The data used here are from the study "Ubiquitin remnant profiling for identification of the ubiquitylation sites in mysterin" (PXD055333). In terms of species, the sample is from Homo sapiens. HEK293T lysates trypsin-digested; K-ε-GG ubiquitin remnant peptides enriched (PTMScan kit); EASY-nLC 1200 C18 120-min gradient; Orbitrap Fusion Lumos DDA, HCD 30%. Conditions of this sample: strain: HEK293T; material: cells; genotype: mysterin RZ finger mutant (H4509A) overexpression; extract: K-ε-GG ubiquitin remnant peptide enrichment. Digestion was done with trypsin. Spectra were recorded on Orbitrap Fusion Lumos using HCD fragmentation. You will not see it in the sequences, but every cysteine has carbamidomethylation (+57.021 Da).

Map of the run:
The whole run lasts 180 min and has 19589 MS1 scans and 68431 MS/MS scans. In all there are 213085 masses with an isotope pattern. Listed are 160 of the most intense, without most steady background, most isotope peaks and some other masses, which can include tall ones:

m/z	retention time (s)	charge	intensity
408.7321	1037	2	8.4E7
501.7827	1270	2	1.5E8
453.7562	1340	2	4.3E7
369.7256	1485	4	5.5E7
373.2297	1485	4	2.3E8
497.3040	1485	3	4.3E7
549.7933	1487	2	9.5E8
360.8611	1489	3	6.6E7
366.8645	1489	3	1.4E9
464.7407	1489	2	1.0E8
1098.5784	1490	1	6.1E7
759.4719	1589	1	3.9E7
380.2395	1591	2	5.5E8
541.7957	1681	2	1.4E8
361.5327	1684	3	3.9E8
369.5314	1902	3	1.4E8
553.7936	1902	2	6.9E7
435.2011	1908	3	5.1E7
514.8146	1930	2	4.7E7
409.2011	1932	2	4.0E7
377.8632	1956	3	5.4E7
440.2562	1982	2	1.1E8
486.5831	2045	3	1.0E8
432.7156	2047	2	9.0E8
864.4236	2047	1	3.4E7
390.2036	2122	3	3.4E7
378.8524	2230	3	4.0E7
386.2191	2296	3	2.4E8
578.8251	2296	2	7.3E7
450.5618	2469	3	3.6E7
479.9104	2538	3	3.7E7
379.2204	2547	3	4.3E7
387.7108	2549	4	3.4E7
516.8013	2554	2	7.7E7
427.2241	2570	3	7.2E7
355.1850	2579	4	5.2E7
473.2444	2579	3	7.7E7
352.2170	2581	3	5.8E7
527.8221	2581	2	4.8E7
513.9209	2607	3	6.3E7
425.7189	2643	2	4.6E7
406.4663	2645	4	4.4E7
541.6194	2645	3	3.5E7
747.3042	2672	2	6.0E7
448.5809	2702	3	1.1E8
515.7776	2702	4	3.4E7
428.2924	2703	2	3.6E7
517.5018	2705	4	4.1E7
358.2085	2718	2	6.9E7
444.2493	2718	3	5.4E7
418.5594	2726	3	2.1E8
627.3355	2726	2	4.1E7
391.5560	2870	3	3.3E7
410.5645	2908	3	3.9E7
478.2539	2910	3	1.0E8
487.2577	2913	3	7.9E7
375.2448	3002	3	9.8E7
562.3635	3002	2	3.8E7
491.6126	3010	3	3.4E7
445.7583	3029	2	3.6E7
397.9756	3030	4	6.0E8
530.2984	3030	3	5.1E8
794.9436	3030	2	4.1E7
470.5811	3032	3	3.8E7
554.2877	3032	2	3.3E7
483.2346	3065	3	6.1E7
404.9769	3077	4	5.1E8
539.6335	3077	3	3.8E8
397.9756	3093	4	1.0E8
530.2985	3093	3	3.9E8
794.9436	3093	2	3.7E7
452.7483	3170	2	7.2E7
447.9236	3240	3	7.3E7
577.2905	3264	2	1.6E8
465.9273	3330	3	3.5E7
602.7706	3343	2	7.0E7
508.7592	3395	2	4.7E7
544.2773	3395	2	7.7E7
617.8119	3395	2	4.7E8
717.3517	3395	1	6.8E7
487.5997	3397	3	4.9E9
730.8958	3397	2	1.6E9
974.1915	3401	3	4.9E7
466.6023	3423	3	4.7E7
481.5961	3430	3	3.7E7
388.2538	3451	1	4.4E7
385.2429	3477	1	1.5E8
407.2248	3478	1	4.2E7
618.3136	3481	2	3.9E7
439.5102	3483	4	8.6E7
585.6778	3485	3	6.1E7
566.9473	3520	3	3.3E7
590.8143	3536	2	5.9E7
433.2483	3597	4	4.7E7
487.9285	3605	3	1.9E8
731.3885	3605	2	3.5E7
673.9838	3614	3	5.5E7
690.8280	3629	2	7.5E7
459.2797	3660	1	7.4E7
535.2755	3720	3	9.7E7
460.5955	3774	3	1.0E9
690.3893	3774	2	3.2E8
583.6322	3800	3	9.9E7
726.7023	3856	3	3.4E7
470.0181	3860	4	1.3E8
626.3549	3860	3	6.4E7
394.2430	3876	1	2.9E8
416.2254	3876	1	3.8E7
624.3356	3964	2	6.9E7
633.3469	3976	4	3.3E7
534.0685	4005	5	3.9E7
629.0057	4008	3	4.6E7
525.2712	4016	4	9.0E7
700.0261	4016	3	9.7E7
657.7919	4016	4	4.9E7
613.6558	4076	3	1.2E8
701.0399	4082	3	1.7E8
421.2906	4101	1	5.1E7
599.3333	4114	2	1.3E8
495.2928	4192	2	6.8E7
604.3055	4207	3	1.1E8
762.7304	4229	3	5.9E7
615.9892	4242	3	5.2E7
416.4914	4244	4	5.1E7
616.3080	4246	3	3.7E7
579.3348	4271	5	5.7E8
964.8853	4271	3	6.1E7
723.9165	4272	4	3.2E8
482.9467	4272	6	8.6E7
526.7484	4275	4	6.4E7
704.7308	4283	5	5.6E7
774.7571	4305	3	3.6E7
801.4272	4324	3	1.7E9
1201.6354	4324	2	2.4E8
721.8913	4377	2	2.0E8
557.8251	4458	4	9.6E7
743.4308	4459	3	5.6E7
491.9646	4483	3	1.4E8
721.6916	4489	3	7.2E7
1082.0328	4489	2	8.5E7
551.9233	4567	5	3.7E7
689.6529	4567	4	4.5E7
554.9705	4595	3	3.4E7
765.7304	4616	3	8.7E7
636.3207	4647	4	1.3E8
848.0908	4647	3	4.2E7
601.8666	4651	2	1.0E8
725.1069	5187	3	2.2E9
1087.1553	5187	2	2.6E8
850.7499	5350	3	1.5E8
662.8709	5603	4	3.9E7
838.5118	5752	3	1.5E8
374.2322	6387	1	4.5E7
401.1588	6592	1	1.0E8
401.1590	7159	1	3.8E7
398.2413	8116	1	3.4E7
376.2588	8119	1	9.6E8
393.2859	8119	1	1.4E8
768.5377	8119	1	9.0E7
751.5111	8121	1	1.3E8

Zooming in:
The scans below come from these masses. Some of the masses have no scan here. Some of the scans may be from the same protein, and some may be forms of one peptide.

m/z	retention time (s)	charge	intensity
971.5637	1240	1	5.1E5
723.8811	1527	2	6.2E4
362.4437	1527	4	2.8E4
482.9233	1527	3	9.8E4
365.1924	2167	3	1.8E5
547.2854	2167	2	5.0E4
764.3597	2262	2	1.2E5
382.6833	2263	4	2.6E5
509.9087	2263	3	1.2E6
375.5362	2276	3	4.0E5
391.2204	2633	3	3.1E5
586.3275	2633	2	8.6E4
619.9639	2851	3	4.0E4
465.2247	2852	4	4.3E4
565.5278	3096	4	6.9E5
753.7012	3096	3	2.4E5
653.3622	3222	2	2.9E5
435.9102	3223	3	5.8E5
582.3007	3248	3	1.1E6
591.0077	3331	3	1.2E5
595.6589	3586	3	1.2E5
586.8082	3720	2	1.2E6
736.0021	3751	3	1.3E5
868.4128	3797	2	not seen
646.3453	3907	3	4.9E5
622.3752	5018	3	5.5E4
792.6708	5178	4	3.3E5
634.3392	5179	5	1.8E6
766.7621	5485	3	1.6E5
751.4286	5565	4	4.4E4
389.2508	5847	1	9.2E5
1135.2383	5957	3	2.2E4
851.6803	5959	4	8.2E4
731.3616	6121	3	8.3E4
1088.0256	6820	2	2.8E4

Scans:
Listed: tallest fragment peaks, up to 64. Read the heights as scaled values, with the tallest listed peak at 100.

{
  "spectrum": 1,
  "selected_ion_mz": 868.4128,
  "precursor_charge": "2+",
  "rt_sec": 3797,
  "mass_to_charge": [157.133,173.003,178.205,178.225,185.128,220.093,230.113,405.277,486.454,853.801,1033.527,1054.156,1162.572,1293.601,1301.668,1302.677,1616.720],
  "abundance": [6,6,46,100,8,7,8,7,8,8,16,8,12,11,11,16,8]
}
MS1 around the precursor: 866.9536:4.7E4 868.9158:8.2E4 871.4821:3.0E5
Explained peaks: 1033.527: y7, 1162.572: y8, 1293.601: y9, 185.128: b2, 157.133: a2
Proposed sequence: ALEEMESK[+114.0429]EWLEK (80%); or ALEEMESKEWLEK[+114.0429] (10%)
From: E3 ubiquitin-protein ligase RNF14 (RNF14, Q9UBS8)

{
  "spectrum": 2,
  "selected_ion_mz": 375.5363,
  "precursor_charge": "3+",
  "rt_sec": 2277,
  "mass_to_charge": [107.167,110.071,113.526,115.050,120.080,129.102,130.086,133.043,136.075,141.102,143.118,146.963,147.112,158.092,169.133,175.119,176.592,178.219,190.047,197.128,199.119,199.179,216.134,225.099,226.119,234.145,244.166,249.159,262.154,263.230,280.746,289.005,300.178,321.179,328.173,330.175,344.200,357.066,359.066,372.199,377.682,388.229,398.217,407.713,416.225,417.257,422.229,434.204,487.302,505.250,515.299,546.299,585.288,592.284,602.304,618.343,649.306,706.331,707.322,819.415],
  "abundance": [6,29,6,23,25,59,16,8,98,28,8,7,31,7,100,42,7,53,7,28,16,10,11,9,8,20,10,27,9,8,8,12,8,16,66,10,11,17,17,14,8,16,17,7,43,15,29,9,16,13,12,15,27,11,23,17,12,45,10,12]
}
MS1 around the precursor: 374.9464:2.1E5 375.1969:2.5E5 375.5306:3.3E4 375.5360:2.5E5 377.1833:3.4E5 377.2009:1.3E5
Explained peaks: none
Proposed sequence: no peptide assigned

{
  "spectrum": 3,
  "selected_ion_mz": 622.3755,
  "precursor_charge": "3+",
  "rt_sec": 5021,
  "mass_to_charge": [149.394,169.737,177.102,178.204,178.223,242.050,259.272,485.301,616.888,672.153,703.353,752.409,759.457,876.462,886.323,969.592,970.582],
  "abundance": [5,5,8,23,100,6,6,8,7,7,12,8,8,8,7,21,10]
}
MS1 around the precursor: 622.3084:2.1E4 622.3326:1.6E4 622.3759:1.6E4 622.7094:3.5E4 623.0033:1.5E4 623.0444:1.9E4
Explained peaks: 759.457: y7, 969.592: y9, 485.301: y9^2
Proposed sequence: VAAK[+114.0429]LEVAPISDIIAIK (60%)
From: Electron transfer flavoprotein subunit alpha, mitochondrial (ETFA, P13804), if the peptide is right

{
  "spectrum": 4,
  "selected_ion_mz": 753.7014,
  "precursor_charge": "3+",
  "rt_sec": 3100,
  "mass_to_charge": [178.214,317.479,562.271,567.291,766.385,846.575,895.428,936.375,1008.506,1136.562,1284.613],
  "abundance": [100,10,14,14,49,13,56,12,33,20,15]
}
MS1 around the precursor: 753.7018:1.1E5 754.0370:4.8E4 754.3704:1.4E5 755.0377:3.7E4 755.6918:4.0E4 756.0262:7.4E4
Explained peaks: 567.291: y4, 766.385: y6, 895.428: y7, 1008.506: y8, 1136.562: y9, 562.271: b8^2
Proposed sequence: WENHNK[+114.0429]SLQLEAQTYQR (90%)
From: E3 ubiquitin-protein ligase ARIH2 (ARIH2, O95376)

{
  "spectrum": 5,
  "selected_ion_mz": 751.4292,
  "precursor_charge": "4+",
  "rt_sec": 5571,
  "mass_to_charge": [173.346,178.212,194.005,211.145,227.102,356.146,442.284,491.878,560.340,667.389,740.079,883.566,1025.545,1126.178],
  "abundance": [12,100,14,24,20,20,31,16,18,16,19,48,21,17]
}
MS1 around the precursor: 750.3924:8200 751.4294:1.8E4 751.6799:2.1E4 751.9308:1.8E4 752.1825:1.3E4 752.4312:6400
Explained peaks: 560.340: y5, 883.566: y8, 442.284: y8^2, 1025.545: b9, 356.146: internal PEE
Proposed sequence: VLVAQHDVYK[+114.0429]GLLPEELTPLILATQK (60%)
From: Electron transfer flavoprotein subunit alpha, mitochondrial (ETFA, P13804), if the peptide is right

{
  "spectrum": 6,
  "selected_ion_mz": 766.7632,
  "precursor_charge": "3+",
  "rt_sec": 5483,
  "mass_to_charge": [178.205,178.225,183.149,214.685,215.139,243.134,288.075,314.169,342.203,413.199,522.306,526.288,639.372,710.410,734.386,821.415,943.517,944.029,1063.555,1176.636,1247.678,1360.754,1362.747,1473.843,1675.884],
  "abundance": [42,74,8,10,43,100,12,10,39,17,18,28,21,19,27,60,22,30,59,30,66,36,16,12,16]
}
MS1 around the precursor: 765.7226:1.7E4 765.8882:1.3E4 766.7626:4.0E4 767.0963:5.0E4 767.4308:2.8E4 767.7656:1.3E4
Explained peaks: 522.306: y4, 734.386: y6, 821.415: y7, 1063.555: y8, 1176.636: y9, 1247.678: y10, 1360.754: y11, 1473.843: y12, 1675.884: y14, 943.517: y16^2, 243.134: b2, 342.203: b3, 710.410: b7, 215.139: a2, 526.288: internal PISDI, 639.372: internal PISDII
Proposed sequence: LEVAPISDIIAIK[+114.0429]SPDTFVR (99%)
From: Electron transfer flavoprotein subunit alpha, mitochondrial (ETFA, P13804)

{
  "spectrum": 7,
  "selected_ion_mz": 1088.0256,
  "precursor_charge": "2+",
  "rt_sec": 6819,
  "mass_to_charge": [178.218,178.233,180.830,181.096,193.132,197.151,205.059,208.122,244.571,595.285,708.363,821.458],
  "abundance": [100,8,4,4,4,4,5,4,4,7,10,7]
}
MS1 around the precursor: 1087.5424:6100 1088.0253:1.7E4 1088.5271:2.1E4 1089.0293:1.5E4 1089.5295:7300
Explained peaks: 595.285: y4, 708.363: y5, 821.458: y6, 181.096: a2
Proposed sequence: [-17.0265]-QPVADDTCLEK[+114.0429]LLDWFK (60%)
From: Integrator complex assembly factor BRAT1 (BRAT1, Q6PJG6), if the peptide is right

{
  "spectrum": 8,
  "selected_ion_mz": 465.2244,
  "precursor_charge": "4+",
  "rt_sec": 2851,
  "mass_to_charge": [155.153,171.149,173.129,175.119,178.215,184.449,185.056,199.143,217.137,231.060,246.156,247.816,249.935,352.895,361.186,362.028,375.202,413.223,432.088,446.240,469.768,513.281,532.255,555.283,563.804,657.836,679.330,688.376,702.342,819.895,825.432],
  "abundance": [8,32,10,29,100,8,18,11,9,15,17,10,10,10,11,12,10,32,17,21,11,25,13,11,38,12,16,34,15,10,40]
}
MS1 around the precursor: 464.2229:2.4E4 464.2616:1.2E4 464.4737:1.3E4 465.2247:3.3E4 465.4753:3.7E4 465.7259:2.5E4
Explained peaks: 175.119: y1, 375.202: y3, 446.240: y4, 688.376: y5, 825.432: y6, 413.223: y6^2, 469.768: y7^2, 513.281: y8^2, 563.804: y9^2, 657.836: y11^2, 199.143: b2, 555.283: y9-17^2, 171.149: a2, 231.060: internal DD
Proposed sequence: VVDDDGMTSLHK[+114.0429]AAER (99%)
From: Ankyrin repeat domain-containing protein 39 (ANKRD39, Q53RE8)

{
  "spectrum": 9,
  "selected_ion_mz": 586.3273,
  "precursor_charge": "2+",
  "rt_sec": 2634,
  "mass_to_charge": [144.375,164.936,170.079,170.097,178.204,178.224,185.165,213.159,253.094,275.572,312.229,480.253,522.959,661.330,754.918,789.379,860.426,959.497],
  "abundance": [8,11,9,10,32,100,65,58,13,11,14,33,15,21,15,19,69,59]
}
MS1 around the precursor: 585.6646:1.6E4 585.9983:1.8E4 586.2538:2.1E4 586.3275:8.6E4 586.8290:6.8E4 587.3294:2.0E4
Explained peaks: 661.330: y5, 789.379: y6, 860.426: y7, 959.497: y8, 480.253: y8^2, 213.159: b2, 312.229: b3, 185.165: a2, 253.094: internal HD
Proposed sequence: VLVAQHDVYK (90%)
From: Electron transfer flavoprotein subunit alpha, mitochondrial (ETFA, P13804)

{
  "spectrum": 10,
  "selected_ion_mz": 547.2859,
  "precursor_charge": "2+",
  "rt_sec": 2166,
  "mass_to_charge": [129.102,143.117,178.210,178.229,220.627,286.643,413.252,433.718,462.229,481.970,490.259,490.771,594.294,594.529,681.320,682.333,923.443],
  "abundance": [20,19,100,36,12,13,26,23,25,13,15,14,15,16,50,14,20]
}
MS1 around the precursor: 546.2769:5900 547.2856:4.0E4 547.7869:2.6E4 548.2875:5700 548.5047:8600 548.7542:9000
Explained peaks: 594.294: y5, 681.320: y6, 923.443: y7, 462.229: y7^2, 413.252: b3, 129.102: y1-18, 143.117: a2
Proposed sequence: GLK[+114.0429]SGENFK (90%)
From: Electron transfer flavoprotein subunit alpha, mitochondrial (ETFA, P13804)

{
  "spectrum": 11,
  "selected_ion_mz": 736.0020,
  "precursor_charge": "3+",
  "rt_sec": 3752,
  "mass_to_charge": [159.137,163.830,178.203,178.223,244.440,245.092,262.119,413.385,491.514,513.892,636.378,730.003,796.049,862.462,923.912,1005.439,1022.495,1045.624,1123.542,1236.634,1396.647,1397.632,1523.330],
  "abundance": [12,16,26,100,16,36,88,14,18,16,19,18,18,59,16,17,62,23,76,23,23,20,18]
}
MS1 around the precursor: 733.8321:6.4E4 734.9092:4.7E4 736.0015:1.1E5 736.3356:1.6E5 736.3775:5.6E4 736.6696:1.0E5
Explained peaks: 862.462: y7, 1022.495: y8, 1123.542: y9, 1236.634: y10, 1396.647: y11, 262.119: b2, 245.092: b2-17, 730.003: parent-18^3
Proposed sequence: FNVDGNYCLTCGSDK[+114.0429]TLK (85%)
From: WD repeat domain-containing protein 83 (WDR83, Q9BRX9)

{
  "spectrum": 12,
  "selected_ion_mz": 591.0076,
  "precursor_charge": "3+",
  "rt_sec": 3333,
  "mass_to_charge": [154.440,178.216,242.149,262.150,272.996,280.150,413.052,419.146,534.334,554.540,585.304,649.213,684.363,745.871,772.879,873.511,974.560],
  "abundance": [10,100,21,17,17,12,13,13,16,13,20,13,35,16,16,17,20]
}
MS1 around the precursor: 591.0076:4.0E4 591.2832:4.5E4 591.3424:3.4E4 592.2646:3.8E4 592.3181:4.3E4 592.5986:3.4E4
Explained peaks: 873.511: y7, 974.560: y8, 585.304: b5, 684.363: b6
Proposed sequence: REDALVLTK[+114.0429]QGLVSK (70%); or REDALVLTKQGLVSK[+114.0429] (20%)
From: Carboxy-terminal domain RNA polymerase II polypeptide A small phosphatase 2 (CTDSP2, O14595)

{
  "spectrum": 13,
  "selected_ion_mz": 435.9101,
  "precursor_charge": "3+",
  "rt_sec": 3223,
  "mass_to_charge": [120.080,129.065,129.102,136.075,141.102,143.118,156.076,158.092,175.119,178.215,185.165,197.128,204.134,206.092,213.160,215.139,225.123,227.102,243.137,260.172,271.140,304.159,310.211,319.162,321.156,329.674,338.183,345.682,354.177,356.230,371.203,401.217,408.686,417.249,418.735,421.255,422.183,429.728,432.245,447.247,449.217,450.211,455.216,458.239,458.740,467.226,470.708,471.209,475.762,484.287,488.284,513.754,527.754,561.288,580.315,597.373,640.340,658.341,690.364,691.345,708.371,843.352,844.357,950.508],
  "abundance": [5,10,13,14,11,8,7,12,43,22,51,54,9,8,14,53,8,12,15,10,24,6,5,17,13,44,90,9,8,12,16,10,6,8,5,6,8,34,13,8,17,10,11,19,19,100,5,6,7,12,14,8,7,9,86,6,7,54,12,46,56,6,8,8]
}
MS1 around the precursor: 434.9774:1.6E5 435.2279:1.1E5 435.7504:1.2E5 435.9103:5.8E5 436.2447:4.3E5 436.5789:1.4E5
Explained peaks: 175.119: y1, 338.183: y2, 467.226: y3, 580.315: y4, 708.371: y5, 950.508: y6, 475.762: y6^2, 243.137: b2, 158.092: y1-17, 321.156: y2-17, 449.217: y3-18, 690.364: y5-18, 691.345: y5-17, 345.682: y5-18^2, 225.123: b2-18, 215.139: a2, 356.230: internal LK[+114.0429], 371.203: internal K[+114.0429]Q, 484.287: internal LK[+114.0429]Q, 597.373: internal ILK[+114.0429]Q, 136.075: imm. Y
Proposed sequence: EILK[+114.0429]QIEYR (99%)
From: Deoxynucleoside triphosphate triphosphohydrolase SAMHD1 (SAMHD1, Q9Y3Z3)

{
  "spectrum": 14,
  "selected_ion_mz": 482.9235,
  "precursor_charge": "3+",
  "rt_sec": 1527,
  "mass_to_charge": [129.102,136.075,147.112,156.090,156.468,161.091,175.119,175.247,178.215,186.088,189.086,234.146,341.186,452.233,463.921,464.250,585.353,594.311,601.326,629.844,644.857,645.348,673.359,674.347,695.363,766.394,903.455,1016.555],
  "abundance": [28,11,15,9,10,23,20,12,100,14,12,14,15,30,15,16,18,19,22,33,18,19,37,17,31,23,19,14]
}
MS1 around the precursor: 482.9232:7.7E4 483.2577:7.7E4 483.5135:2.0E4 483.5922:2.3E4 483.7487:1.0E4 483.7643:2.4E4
Explained peaks: 147.112: y1, 234.146: y2, 594.311: y6, 695.363: y7, 766.394: y8, 903.455: y9, 452.233: y9^2, 1016.555: y10, 629.844: y11^2, 673.359: y12^2, 189.086: b2, 341.186: b5^2, 129.102: y1-18, 161.091: a2
Proposed sequence: TSK[+114.0429]LHATTSTASK (99%)
From: Zinc finger protein 280C (ZNF280C, Q8ND82)

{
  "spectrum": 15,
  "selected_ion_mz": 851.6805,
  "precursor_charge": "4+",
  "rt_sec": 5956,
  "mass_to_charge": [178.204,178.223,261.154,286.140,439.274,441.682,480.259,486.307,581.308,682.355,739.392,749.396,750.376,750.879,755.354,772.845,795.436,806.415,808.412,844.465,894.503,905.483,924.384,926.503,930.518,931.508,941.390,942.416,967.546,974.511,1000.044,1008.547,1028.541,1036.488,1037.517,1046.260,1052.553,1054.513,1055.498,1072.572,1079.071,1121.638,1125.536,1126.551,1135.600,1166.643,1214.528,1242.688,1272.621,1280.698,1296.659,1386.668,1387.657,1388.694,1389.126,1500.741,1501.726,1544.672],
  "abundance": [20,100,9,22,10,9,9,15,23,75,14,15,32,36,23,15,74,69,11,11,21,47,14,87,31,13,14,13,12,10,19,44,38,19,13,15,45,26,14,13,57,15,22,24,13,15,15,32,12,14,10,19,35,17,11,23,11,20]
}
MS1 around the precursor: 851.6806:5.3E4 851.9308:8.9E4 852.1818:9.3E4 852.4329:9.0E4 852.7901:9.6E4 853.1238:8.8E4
Explained peaks: 480.259: y4, 581.308: y5, 682.355: y6, 795.436: y7, 894.503: y8, 1008.547: y9, 1121.638: y10, 930.518: y16^2, 941.390: b8, 1214.528: b10, 1544.672: b14, 772.845: b14^2, 1036.488: b9-18
Proposed sequence: IMDHVEESLCSAATPK[+114.0429]VTQALNVLTTTFGR (90%)
From: Integrator complex assembly factor BRAT1 (BRAT1, Q6PJG6)

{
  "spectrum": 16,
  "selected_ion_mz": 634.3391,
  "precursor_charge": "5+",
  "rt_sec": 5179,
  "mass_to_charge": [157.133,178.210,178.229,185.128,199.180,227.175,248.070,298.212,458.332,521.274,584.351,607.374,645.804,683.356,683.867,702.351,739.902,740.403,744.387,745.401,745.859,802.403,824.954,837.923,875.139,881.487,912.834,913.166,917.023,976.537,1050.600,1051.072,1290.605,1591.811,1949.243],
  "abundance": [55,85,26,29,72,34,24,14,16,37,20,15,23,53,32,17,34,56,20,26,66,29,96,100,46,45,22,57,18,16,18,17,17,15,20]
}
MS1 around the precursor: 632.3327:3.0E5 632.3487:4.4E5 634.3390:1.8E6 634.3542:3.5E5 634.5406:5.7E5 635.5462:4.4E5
Explained peaks: 584.351: y5, 744.387: y6, 683.356: y10^2, 739.902: y11^2, 824.954: y13^2, 881.487: y14^2, 917.023: y15^2, 1050.600: y18^2, 875.139: y23^3, 912.834: y24^3, 185.128: b2, 157.133: a2, 298.212: internal LAL, 740.403: y11^2 M+1, 913.166: y24^3 M+1
Proposed sequence: ALSCLGPTHMGPLALGILK[+114.0429]LEHCPQALR (90%)
From: Integrator complex assembly factor BRAT1 (BRAT1, Q6PJG6)

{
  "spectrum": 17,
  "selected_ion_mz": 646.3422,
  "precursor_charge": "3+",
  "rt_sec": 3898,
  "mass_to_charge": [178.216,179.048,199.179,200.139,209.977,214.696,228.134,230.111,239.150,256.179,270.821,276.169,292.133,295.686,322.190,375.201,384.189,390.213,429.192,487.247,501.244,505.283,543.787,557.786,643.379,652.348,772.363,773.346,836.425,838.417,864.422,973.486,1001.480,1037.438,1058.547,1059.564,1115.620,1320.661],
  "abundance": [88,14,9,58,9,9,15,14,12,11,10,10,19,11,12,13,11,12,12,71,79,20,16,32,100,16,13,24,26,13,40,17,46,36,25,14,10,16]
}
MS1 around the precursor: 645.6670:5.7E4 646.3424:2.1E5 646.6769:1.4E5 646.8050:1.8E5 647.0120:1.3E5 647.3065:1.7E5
Explained peaks: 643.379: y6, 322.190: y6^2, 1058.547: y10, 1320.661: y12, 228.134: b2, 375.201: b3, 200.139: a2, 384.189: internal QPTG, 652.348: internal FK[+114.0429]YV
Proposed sequence: NLFK[+114.0429]YVGETQPTGQIK (90%)
From: Deoxynucleoside triphosphate triphosphohydrolase SAMHD1 (SAMHD1, Q9Y3Z3)

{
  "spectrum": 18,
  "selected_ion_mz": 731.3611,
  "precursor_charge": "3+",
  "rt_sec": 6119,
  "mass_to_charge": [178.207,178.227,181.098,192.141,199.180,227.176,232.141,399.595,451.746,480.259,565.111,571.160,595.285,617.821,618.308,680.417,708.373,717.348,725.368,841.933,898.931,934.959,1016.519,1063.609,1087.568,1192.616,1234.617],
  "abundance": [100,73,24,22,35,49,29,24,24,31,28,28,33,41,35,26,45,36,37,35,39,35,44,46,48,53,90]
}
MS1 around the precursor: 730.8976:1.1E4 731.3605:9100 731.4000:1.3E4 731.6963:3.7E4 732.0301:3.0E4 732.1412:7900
Explained peaks: 480.259: y3, 595.285: y4, 708.373: y5, 1063.609: y7, 1192.616: y8, 898.931: y13^2, 725.368: parent-18^3
Proposed sequence: QPVADDTCLEK[+114.0429]LLDWFK (90%)
From: Integrator complex assembly factor BRAT1 (BRAT1, Q6PJG6)

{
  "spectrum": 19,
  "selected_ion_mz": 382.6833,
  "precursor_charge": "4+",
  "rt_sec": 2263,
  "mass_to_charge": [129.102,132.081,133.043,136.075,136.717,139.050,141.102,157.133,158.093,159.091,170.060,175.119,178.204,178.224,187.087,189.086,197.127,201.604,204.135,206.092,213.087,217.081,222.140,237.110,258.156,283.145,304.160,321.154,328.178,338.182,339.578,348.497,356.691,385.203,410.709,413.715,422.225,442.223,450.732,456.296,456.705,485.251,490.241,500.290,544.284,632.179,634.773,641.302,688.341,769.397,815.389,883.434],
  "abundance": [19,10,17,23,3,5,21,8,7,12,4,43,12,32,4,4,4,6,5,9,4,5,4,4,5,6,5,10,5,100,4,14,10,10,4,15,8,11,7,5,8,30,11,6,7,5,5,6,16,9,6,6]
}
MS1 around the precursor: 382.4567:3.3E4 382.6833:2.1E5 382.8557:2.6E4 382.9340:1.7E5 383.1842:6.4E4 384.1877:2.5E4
Explained peaks: 175.119: y1, 338.182: y2, 485.251: y3, 500.290: b3, 356.691: b5^2, 769.397: b6, 385.203: b6^2, 883.434: b7, 442.223: b7^2, 348.497: b8^3, 158.093: y1-17, 321.154: y2-17, 634.773: y10-17^2, 213.087: internal PD, 258.156: internal TR, 133.043: imm. C(cam), 136.075: imm. Y
Proposed sequence: K[+114.0429]TRPDGNCFYR (99%)
From: Ubiquitin thioesterase OTUB1 (OTUB1, Q96FW1)

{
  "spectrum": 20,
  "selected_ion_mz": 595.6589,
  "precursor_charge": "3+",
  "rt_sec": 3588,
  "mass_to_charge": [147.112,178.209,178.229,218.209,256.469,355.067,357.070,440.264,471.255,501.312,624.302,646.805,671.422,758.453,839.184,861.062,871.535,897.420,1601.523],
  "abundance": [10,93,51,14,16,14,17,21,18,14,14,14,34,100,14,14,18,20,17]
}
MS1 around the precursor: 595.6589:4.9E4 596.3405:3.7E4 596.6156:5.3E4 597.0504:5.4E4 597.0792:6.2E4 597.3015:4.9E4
Explained peaks: 501.312: y4, 671.422: y6, 758.453: y7, 871.535: y8, 897.420: b8-17
Proposed sequence: QATK[+114.0429]DAGQISGLNVLR (90%)
From: Stress-70 protein, mitochondrial (HSPA9, P38646)

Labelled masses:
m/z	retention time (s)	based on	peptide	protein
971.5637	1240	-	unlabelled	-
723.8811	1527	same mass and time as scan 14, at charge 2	TSK[+114.0429]LHATTSTASK	ZNF280C
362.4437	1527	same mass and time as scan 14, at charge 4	TSK[+114.0429]LHATTSTASK	ZNF280C
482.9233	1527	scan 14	TSK[+114.0429]LHATTSTASK	ZNF280C
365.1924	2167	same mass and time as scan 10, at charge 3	GLK[+114.0429]SGENFK	ETFA
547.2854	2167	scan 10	GLK[+114.0429]SGENFK	ETFA
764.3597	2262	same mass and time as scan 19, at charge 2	K[+114.0429]TRPDGNCFYR	OTUB1
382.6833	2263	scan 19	K[+114.0429]TRPDGNCFYR	OTUB1
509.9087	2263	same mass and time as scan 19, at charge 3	K[+114.0429]TRPDGNCFYR	OTUB1
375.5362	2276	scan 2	unlabelled	-
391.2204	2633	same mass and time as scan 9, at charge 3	VLVAQHDVYK	ETFA
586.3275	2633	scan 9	VLVAQHDVYK	ETFA
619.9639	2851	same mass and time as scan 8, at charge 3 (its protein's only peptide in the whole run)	VVDDDGMTSLHK[+114.0429]AAER	ANKRD39 (rests on one peptide)
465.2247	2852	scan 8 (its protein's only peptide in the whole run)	VVDDDGMTSLHK[+114.0429]AAER	ANKRD39 (rests on one peptide)
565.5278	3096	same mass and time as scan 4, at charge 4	WENHNK[+114.0429]SLQLEAQTYQR	ARIH2
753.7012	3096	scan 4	WENHNK[+114.0429]SLQLEAQTYQR	ARIH2
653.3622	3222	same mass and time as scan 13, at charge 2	EILK[+114.0429]QIEYR	SAMHD1
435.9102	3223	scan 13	EILK[+114.0429]QIEYR	SAMHD1
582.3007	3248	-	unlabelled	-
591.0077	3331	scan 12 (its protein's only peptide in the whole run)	REDALVLTK[+114.0429]QGLVSK (site uncertain)	CTDSP2 (rests on one peptide)
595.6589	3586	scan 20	QATK[+114.0429]DAGQISGLNVLR	HSPA9
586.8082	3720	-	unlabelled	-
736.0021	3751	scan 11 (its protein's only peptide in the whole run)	FNVDGNYCLTCGSDK[+114.0429]TLK	WDR83 (rests on one peptide)
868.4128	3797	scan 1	ALEEMESK[+114.0429]EWLEK (site uncertain)	RNF14
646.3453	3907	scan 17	NLFK[+114.0429]YVGETQPTGQIK	SAMHD1
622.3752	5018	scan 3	VAAK[+114.0429]LEVAPISDIIAIK (uncertain)	ETFA, if the peptide is right
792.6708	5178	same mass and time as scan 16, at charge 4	ALSCLGPTHMGPLALGILK[+114.0429]LEHCPQALR	BRAT1
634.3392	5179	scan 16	ALSCLGPTHMGPLALGILK[+114.0429]LEHCPQALR	BRAT1
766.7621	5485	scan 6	LEVAPISDIIAIK[+114.0429]SPDTFVR	ETFA
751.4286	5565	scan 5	VLVAQHDVYK[+114.0429]GLLPEELTPLILATQK (uncertain)	ETFA, if the peptide is right
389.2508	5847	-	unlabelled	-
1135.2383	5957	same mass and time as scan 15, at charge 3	IMDHVEESLCSAATPK[+114.0429]VTQALNVLTTTFGR	BRAT1
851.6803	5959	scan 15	IMDHVEESLCSAATPK[+114.0429]VTQALNVLTTTFGR	BRAT1
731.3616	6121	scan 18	QPVADDTCLEK[+114.0429]LLDWFK	BRAT1
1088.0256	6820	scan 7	[-17.0265]-QPVADDTCLEK[+114.0429]LLDWFK (uncertain)	BRAT1, if the peptide is right

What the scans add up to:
- Scans 6, 9 and 10: 3 peptides of Electron transfer flavoprotein subunit alpha, mitochondrial (ETFA, P13804). These scans cover residues 76-85, 127-146 and 224-232 of its 333 residues. Scans 3 and 5 may belong here too.
- Scans 13 and 17: 2 peptides of Deoxynucleoside triphosphate triphosphohydrolase SAMHD1 (SAMHD1, Q9Y3Z3). These scans cover residues 443-467 of its 626 residues.
- Scans 15, 16 and 18: 3 peptides of Integrator complex assembly factor BRAT1 (BRAT1, Q6PJG6). These scans cover residues 21-37, 198-227 and 286-313 of its 821 residues. Scan 7 may belong here too.